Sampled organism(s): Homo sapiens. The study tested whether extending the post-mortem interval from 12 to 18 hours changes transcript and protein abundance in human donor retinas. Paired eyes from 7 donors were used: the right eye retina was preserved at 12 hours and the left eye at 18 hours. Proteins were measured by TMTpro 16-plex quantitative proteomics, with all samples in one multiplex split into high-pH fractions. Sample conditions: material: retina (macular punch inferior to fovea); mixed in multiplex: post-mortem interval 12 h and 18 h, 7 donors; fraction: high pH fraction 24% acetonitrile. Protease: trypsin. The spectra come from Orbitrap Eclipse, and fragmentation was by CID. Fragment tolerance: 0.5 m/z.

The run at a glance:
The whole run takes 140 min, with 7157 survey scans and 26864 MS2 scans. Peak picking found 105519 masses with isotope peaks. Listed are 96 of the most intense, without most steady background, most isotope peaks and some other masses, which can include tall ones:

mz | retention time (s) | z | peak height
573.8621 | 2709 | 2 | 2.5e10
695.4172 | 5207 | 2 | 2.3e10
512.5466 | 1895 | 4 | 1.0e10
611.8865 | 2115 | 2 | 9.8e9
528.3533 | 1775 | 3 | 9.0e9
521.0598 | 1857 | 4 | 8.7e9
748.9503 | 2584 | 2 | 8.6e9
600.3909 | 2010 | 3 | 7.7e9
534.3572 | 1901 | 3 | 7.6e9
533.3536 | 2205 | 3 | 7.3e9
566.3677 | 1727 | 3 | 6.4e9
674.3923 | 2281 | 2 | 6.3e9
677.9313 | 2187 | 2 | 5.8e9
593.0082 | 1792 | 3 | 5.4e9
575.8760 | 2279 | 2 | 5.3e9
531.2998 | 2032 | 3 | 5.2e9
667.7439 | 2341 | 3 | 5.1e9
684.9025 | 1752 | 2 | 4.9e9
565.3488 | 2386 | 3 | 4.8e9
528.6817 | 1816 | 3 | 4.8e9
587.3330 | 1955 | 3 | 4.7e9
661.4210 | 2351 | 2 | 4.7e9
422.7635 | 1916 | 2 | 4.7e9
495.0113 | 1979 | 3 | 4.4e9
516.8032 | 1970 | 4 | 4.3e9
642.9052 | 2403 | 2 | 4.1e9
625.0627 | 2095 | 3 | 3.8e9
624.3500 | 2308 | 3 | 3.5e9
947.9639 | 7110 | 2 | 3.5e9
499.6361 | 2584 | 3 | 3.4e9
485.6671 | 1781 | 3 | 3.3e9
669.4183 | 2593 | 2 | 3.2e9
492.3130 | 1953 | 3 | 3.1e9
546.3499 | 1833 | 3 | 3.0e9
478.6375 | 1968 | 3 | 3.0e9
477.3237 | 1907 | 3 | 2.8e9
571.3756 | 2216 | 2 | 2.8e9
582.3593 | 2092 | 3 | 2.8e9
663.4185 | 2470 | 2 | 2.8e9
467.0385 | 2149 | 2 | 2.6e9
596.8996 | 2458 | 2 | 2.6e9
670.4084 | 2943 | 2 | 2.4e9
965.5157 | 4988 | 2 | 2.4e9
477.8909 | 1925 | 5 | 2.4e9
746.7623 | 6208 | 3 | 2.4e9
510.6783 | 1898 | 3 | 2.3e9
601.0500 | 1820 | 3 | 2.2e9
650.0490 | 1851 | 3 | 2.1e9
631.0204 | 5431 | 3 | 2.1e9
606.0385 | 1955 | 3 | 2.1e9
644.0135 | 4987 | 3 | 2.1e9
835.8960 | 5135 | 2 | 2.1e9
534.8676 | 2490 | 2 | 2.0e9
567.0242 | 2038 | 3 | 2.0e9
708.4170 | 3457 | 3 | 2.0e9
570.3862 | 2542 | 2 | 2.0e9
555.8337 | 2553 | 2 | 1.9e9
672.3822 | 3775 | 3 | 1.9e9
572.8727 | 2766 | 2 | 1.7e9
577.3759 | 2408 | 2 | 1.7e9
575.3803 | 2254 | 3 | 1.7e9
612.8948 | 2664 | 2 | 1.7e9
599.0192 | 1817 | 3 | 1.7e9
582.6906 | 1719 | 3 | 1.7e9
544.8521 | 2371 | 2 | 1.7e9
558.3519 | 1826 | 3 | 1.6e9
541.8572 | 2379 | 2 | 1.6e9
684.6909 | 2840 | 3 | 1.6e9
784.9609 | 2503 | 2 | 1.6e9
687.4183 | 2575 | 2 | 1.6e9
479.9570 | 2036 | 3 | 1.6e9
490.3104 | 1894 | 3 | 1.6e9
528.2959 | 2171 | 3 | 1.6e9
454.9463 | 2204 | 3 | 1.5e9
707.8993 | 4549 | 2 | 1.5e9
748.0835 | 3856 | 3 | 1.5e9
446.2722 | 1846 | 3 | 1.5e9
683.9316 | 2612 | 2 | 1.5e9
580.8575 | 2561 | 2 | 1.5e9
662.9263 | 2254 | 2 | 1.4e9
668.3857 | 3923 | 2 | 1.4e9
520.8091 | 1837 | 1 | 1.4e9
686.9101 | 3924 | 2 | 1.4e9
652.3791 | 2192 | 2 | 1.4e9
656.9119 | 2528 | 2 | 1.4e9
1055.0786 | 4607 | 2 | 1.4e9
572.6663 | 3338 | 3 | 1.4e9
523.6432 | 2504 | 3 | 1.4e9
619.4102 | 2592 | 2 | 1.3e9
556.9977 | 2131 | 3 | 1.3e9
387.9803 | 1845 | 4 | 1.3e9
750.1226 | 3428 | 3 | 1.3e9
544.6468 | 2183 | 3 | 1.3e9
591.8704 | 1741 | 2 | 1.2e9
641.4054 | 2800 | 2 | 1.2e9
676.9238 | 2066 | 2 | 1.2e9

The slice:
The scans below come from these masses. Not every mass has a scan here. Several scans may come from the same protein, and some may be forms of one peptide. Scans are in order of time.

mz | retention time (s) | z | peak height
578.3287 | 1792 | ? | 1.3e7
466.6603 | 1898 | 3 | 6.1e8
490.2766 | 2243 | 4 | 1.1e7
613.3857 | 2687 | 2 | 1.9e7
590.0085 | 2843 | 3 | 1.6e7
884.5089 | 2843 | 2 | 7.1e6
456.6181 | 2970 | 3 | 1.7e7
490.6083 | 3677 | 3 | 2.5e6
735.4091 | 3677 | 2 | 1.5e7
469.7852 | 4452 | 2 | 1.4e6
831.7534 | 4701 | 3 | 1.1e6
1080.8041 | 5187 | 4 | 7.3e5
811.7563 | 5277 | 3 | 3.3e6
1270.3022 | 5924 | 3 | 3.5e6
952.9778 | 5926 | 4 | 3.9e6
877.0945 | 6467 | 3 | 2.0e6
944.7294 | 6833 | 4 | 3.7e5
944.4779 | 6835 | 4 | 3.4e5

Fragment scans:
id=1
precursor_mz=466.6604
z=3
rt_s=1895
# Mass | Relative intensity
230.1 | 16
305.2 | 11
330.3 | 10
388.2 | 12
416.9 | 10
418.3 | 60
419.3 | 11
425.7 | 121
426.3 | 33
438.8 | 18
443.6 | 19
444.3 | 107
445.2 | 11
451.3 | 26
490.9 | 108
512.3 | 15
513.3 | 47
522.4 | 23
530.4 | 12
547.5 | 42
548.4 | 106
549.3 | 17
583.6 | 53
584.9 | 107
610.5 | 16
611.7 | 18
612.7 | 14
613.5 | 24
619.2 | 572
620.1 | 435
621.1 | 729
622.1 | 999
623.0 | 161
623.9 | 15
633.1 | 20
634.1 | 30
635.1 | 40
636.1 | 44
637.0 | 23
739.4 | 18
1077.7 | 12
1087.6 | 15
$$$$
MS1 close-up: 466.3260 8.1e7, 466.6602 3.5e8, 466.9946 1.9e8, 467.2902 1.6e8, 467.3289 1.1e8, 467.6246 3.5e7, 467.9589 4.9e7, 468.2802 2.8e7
Assignment: unassigned

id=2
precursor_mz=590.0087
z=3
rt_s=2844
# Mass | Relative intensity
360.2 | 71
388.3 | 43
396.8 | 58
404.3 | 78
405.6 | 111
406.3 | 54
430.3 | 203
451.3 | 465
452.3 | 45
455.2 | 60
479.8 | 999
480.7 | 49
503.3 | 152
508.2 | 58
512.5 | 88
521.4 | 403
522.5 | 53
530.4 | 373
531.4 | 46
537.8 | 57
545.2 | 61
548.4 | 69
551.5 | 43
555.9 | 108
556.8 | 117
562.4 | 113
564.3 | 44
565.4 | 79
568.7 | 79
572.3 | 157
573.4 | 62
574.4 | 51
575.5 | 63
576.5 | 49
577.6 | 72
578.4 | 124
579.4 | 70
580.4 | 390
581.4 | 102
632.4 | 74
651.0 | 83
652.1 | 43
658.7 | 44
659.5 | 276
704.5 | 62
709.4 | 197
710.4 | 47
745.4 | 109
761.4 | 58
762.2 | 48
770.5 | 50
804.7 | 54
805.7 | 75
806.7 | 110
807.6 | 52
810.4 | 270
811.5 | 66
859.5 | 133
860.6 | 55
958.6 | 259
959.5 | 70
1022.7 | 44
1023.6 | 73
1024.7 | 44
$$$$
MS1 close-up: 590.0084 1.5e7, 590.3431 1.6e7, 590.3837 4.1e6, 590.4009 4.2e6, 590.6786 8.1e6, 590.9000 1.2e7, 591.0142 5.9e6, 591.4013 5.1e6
Assignment: (+304.21)-VNNLNVTEEK(+304.21), probability 99%
Peaks accounted for:
- 404.3: b1+
- 430.3: b5++
- 451.3: y1+
- 452.3: y1+ isotope
- 455.2: y5++
- 479.8: b6++
- 503.3: y6-H2O++
- 512.5: y6++
- 521.4: b7-H2O++
- 530.4: b7++
- 562.4: y2-H2O+
- 580.4: y2+
- 581.4: y2+ isotope
- 632.4: b3+
- 659.5: b9++
- 709.4: y3+
- 710.4: y3+ isotope
- 745.4: b4+
- 810.4: y4+
- 811.5: y4+ isotope
- 859.5: b5+
- 860.6: b5+ isotope
- 958.6: b6+
- 959.5: b6+ isotope
- 1023.6: y6+
- 1024.7: y6+ isotope

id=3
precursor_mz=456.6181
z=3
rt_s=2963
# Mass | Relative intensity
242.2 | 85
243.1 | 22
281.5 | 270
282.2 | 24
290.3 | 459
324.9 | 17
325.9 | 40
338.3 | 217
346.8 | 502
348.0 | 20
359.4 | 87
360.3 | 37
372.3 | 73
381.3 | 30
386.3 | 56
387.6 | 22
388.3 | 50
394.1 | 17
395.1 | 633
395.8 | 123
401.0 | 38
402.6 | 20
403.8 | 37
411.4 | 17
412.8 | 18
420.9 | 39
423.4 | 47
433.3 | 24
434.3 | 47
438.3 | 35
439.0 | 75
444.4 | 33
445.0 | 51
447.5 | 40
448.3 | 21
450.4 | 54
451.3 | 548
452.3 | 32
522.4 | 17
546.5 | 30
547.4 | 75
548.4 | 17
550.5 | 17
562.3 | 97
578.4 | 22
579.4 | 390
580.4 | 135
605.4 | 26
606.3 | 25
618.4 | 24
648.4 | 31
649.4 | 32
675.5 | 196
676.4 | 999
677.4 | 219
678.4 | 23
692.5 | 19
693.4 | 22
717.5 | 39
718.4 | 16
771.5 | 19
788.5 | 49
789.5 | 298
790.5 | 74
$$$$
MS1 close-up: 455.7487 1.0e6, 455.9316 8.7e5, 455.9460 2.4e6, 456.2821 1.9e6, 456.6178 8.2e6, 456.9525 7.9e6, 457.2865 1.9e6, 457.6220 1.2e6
Assignment: (+304.21)-VSSPIEK(+304.21), probability 99%
Peaks accounted for:
- 338.3: b4++
- 395.1: b5++
- 395.8: y4++
- 434.3: y1-NH3+
- 451.3: y1+
- 452.3: y1+ isotope
- 562.3: y2-H2O+
- 578.4: b3+
- 580.4: y2+
- 675.5: b4+
- 676.4: y3-NH3+
- 677.4: y3-NH3+ isotope
- 693.4: y3+
- 788.5: b5+

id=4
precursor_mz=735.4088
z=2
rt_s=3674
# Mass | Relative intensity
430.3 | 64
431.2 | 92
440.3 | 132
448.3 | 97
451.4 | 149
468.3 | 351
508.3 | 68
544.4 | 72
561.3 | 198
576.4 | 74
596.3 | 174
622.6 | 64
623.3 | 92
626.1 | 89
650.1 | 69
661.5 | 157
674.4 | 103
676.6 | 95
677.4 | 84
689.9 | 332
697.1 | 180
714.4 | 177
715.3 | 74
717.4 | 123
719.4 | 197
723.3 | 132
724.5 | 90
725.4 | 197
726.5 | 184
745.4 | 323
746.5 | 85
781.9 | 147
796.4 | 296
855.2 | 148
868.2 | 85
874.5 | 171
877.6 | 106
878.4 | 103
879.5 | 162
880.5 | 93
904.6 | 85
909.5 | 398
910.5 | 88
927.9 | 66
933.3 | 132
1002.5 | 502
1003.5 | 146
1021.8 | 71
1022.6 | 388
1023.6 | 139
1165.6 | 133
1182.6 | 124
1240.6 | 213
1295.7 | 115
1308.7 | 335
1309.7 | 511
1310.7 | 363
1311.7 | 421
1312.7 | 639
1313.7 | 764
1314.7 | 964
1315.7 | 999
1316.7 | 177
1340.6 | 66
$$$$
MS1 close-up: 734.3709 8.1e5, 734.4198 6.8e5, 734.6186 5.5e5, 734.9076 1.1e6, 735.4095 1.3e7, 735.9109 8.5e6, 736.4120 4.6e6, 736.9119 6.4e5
Assignment: (+304.21)-YQEAIIC(+57.02)LR, probability 99%
Peaks accounted for:
- 430.3: y3-H2O+
- 431.2: y3-NH3+
- 440.3: a1+
- 448.3: y3+
- 468.3: b1+
- 544.4: y4-NH3+
- 561.3: y4+
- 596.3: b2+
- 674.4: y5+
- 725.4: b3+
- 745.4: y6+
- 746.5: y6+ isotope
- 796.4: b4+
- 874.5: y7+
- 909.5: b5+
- 910.5: b5+ isotope
- 1002.5: y8+
- 1003.5: y8+ isotope
- 1022.6: b6+
- 1023.6: b6+ isotope
- 1165.6: b7-NH3+
- 1182.6: b7+
- 1295.7: b8+

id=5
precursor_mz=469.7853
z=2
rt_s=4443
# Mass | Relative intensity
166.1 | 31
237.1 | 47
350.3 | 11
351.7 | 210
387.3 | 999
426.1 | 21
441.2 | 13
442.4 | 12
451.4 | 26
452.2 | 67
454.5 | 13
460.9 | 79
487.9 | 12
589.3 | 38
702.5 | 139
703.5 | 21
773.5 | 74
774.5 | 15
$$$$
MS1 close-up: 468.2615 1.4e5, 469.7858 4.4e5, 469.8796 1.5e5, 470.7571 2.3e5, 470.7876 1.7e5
Assignment: (+304.21)-GVGALAF, probability 99%
Peaks accounted for:
- 166.1: y1+
- 237.1: y2+
- 350.3: y3+
- 460.9: prec-H2O++
- 589.3: b4+
- 702.5: b5+
- 703.5: b5+ isotope
- 773.5: b6+
- 774.5: b6+ isotope

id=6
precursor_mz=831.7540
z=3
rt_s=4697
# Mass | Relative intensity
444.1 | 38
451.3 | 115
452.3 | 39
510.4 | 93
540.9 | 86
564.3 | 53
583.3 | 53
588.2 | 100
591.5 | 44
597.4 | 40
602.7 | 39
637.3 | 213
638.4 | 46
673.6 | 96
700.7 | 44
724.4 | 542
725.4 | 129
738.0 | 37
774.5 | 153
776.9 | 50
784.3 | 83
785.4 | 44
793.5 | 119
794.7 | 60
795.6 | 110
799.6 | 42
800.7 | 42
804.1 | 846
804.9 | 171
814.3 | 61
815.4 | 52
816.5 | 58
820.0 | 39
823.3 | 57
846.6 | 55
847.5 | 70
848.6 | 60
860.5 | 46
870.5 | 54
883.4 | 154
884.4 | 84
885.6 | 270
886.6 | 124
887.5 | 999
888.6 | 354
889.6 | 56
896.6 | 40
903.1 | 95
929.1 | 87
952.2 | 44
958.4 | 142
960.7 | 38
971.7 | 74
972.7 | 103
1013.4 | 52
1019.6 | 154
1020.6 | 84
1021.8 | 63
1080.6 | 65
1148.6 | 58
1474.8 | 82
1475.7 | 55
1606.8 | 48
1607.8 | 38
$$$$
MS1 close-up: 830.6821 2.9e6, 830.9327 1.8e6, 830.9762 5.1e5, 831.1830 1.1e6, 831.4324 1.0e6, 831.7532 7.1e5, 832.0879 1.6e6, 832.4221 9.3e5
Assignment: (+304.21)-GSDPLLPSNC(+57.02)EPVVSPSMFR, probability 90%
Peaks accounted for:
- 510.4: y9++
- 564.3: b3+
- 637.3: y5+
- 638.4: y5+ isotope
- 673.6: b10++
- 724.4: y6+
- 725.4: y6+ isotope
- 738.0: b11++
- 774.5: b5+
- 804.1: y14++
- 823.3: y7+
- 860.5: y15++
- 885.6: b14++
- 887.5: b6+
- 888.6: b6+ isotope
- 929.1: b15++
- 1019.6: y9+
- 1020.6: y9+ isotope
- 1148.6: y10+
- 1474.8: b11+
- 1475.7: b11+ isotope
- 1606.8: y14+
- 1607.8: y14+ isotope

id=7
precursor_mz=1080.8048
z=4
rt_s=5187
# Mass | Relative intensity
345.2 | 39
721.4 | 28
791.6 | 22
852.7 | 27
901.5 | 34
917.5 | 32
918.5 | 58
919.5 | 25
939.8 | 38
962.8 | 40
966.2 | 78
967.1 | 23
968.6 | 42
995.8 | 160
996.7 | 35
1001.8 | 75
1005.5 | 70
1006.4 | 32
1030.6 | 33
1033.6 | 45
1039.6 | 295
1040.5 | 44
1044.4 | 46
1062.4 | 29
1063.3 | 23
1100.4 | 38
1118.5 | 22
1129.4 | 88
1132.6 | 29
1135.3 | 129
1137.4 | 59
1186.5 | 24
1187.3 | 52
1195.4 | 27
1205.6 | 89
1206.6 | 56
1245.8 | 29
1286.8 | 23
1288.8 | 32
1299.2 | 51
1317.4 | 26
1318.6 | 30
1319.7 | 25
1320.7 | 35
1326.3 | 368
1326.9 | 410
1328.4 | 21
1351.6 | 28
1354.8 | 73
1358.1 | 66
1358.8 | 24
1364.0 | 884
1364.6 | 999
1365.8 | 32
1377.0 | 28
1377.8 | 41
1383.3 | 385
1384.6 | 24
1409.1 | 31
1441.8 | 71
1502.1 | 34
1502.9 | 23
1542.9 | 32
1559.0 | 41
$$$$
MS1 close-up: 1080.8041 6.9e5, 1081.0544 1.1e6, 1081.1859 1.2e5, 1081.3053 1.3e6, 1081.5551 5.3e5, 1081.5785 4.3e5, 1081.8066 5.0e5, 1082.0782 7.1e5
Assignment: (+304.21)-HVGDLGNVTADK(+304.21)DGVADVSIEDSVISLSGDHC(+47.98)IIGR, probability 35%
Peaks accounted for:
- 345.2: y3+
- 918.5: y8+
- 919.5: y8+ isotope
- 995.8: b24-H2O+++
- 1005.5: y9+
- 1006.4: y9+ isotope
- 1039.6: b25+++
- 1118.5: y10+
- 1135.3: b28+++
- 1205.6: y11+
- 1206.6: y11+ isotope
- 1286.8: b20++
- 1318.6: y12+
- 1319.7: y12+ isotope
- 1326.3: b33+++
- 1364.0: b34+++
- 1502.1: b24++

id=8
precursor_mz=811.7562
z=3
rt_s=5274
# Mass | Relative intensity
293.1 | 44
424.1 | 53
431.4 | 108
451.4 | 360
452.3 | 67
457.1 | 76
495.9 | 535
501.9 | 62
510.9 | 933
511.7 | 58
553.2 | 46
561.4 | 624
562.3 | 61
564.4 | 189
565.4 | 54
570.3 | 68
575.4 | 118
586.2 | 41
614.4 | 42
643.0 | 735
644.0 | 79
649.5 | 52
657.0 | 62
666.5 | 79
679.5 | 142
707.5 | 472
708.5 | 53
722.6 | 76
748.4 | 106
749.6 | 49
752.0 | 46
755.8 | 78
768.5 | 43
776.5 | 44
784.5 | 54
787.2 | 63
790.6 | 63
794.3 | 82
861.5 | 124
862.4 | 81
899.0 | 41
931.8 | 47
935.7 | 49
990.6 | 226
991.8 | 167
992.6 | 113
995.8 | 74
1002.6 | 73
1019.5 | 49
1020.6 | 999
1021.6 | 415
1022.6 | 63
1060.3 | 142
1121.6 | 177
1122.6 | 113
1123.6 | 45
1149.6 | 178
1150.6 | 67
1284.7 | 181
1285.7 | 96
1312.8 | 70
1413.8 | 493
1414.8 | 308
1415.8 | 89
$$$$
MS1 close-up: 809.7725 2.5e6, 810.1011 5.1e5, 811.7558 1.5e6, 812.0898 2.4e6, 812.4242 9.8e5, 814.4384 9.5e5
Assignment: (+304.21)-AMQIIEMYEPDEDLK(+304.21), probability 99%
Peaks accounted for:
- 431.4: b5++
- 451.4: y1+
- 452.3: y1+ isotope
- 495.9: b6++
- 510.9: y6++
- 561.4: b7++
- 564.4: y2+
- 565.4: y2+ isotope
- 575.4: y7++
- 643.0: b8++
- 657.0: y8++
- 679.5: y3+
- 707.5: b9++
- 722.6: y9++
- 748.4: b4+
- 749.6: b4+ isotope
- 755.8: b10++
- 787.2: y10++
- 861.5: b5+
- 862.4: b5+ isotope
- 935.7: b13++
- 990.6: b6+
- 991.8: b6+ isotope
- 1002.6: y6-H2O+
- 1020.6: y6+
- 1021.6: y6+ isotope
- 1121.6: b7+
- 1122.6: b7+ isotope
- 1149.6: y7+
- 1150.6: y7+ isotope
- 1284.7: b8+
- 1285.7: b8+ isotope
- 1312.8: y8+
- 1413.8: b9+
- 1414.8: b9+ isotope

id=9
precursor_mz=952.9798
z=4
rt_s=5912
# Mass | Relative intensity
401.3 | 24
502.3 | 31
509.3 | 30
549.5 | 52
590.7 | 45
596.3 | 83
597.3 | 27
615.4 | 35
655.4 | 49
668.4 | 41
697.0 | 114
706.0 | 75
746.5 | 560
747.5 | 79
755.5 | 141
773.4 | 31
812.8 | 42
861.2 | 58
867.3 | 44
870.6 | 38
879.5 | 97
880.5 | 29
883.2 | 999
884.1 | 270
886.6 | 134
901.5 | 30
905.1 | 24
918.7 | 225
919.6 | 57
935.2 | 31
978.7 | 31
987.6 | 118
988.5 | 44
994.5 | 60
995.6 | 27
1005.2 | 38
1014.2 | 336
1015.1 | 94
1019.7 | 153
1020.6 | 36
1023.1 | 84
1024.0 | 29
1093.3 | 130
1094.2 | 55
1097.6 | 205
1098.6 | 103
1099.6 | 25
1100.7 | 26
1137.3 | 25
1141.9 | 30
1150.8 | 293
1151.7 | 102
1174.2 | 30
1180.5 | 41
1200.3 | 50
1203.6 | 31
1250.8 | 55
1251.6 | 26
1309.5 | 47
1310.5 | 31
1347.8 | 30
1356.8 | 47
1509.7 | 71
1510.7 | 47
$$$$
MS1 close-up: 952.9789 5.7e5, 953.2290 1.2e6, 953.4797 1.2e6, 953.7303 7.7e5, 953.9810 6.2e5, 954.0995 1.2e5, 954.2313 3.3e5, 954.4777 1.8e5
Assignment: (+304.21)-GFSPSVDWETVDFDSAPSIQELPVQSAITEPR, probability 99%
Peaks accounted for:
- 401.3: y3+
- 502.3: y4+
- 509.3: b2+
- 549.5: y10++
- 596.3: b3+
- 615.4: y5+
- 668.4: y6-H2O+
- 746.5: b11-H2O++
- 755.5: b11++ or y7-H2O+
- 773.4: y7+
- 879.5: b6+
- 880.5: b6+ isotope
- 883.2: y16++
- 886.6: b13++
- 901.5: y8+
- 918.7: y17++
- 987.6: b15++
- 994.5: b7+
- 995.6: b7+ isotope
- 1014.2: b16-H2O++
- 1019.7: y19++
- 1023.1: b16++
- 1093.3: y20++
- 1097.6: y10+
- 1098.6: y10+ isotope
- 1150.8: y21++
- 1180.5: b8+
- 1200.3: y22++
- 1250.8: y23++
- 1309.5: b9+
- 1310.5: b9+ isotope
- 1347.8: b22-H2O++
- 1356.8: b22++

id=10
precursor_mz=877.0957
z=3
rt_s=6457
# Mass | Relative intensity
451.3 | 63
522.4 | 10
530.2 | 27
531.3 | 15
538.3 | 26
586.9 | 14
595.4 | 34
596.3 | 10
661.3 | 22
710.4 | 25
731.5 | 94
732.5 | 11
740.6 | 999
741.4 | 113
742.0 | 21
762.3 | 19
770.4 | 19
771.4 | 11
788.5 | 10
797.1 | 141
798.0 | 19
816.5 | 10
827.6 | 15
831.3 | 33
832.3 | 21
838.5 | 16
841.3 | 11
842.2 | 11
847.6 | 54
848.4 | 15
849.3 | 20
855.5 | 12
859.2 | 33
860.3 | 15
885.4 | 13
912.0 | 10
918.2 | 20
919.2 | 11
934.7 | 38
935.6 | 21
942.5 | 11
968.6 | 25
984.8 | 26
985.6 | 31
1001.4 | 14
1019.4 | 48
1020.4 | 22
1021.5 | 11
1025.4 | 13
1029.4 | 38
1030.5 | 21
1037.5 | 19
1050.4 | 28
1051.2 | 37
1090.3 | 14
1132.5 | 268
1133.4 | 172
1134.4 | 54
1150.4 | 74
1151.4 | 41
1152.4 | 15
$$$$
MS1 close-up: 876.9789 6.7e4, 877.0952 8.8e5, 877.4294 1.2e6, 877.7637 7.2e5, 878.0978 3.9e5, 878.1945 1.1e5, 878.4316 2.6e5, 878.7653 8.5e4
Assignment: (+42.01)-MENLMTSSTLPPLFADEDGSK(+304.21), probability 99%
Peaks accounted for:
- 451.3: y1+
- 530.2: b4+
- 538.3: y2+
- 595.4: y3+
- 596.3: y3+ isotope
- 661.3: b5+
- 710.4: y4+
- 731.5: y11-H2O++
- 740.6: y11++
- 797.1: y12++
- 831.3: b7-H2O+
- 847.6: y13++
- 934.7: y15++
- 1019.4: b9-H2O+
- 1132.5: b10-H2O+
- 1133.4: b10-H2O+ isotope
- 1150.4: b10+
- 1151.4: b10+ isotope

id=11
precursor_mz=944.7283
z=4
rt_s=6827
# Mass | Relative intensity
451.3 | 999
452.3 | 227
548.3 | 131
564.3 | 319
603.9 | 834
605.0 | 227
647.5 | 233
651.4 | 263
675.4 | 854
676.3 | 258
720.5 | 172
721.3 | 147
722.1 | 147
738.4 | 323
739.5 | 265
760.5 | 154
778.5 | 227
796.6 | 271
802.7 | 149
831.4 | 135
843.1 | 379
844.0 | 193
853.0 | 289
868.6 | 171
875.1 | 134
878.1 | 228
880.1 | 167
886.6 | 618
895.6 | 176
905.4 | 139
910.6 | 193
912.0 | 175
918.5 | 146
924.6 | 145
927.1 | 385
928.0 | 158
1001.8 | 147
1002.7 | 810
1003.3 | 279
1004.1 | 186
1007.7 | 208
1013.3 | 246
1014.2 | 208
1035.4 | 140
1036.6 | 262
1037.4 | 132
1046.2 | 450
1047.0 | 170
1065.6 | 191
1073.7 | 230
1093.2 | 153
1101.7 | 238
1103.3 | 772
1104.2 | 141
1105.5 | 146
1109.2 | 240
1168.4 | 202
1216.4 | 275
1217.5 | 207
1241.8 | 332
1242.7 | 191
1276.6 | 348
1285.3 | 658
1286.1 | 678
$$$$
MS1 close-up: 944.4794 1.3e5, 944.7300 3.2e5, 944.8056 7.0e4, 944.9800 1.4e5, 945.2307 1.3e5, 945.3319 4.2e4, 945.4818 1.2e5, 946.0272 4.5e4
Assignment: (+304.21)-EQLPPMSEDFLLDALSEDFSGPQN(+0.98)ASSLK(+304.21) selected as M+1, probability 85%; else (+304.21)-EQLPPMSEDFLLDALSEDFSGPQ(+0.98)NASSLK(+304.21) selected as M+1, probability 5%
Peaks accounted for, taking the likeliest candidate:
- 451.3: y1+
- 452.3: y1+ isotope
- 564.3: y2+
- 603.9: y9++
- 647.5: y10++ or a3+
- 651.4: y3+
- 675.4: b3+
- 676.3: b3+ isotope
- 738.4: y4+
- 778.5: y12++
- 843.1: y13++
- 886.6: y14++
- 924.6: y6+
- 1002.7: b15++
- 1046.2: b16++
- 1241.8: b19++
- 1285.3: b20++

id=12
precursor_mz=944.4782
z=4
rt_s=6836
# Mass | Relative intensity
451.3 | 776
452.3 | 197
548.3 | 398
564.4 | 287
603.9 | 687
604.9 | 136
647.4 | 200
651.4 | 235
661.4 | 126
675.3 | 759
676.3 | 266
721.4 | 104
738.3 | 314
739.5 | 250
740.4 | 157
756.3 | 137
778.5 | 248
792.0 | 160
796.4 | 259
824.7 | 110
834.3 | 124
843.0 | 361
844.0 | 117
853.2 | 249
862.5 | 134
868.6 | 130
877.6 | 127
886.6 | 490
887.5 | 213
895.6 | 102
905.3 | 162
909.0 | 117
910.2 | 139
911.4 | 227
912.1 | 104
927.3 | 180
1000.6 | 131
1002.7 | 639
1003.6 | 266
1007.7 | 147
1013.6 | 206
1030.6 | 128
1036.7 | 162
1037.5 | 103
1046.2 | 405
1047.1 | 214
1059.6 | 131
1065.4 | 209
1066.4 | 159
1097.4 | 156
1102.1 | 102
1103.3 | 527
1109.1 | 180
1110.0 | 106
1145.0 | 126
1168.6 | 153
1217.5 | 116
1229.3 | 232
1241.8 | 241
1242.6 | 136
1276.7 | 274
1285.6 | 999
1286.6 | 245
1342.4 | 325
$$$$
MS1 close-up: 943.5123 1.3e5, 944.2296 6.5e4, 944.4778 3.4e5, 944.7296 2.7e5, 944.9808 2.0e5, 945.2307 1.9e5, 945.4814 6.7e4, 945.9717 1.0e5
Assignment: (+304.21)-EQLPPMSEDFLLDALSEDFSGPQN(+0.98)ASSLK(+304.21), probability 70%; else (+304.21)-EQLPPMSEDFLLDALSEDFSGPQ(+0.98)NASSLK(+304.21), probability 15%
Peaks accounted for, taking the likeliest candidate:
- 451.3: y1+
- 452.3: y1+ isotope
- 564.4: y2+
- 603.9: y9++
- 647.4: a3+ or y10++
- 651.4: y3+
- 675.3: b3+
- 676.3: b3+ isotope
- 721.4: y4-NH3+
- 738.3: y4+
- 778.5: y12++
- 843.0: y13++
- 886.6: y14++
- 1000.6: b6+
- 1002.7: b15++
- 1046.2: b16++
- 1241.8: b19++
- 1285.6: b20++

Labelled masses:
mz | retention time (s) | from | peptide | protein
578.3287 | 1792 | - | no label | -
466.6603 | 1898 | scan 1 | no label | -
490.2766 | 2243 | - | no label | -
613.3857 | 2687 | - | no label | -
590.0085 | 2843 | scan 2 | (+304.21)-VNNLNVTEEK(+304.21) | SOD2
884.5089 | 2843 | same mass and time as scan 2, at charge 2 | (+304.21)-VNNLNVTEEK(+304.21) | SOD2
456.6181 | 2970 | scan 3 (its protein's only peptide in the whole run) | (+304.21)-VSSPIEK(+304.21) | PPP2R3A (rests on one peptide)
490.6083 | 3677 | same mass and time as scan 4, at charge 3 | (+304.21)-YQEAIIC(+57.02)LR | AIPL1
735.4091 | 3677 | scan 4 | (+304.21)-YQEAIIC(+57.02)LR | AIPL1
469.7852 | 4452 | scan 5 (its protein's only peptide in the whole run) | (+304.21)-GVGALAF | EML3 (rests on one peptide)
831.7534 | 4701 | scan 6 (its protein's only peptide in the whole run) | (+304.21)-GSDPLLPSNC(+57.02)EPVVSPSMFR | PCIF1 (rests on one peptide)
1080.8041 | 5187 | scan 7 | (+304.21)-HVGDLGNVTADK(+304.21)DGVADVSIEDSVISLSGDHC(+47.98)IIGR (only a guess) | SOD1, if the peptide is right
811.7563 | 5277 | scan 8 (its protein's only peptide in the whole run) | (+304.21)-AMQIIEMYEPDEDLK(+304.21) | PLCB4 (rests on one peptide)
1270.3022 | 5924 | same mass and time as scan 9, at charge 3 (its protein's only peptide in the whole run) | (+304.21)-GFSPSVDWETVDFDSAPSIQELPVQSAITEPR | SUOX (rests on one peptide)
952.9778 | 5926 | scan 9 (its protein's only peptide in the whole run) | (+304.21)-GFSPSVDWETVDFDSAPSIQELPVQSAITEPR | SUOX (rests on one peptide)
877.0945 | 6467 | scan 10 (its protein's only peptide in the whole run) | (+42.01)-MENLMTSSTLPPLFADEDGSK(+304.21) | HMG20A (rests on one peptide)
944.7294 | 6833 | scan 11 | (+304.21)-EQLPPMSEDFLLDALSEDFSGPQN(+0.98)ASSLK(+304.21) selected as M+1 | CAST (or a close relative)
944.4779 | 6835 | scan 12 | (+304.21)-EQLPPMSEDFLLDALSEDFSGPQN(+0.98)ASSLK(+304.21) (site uncertain) | CAST (or a close relative)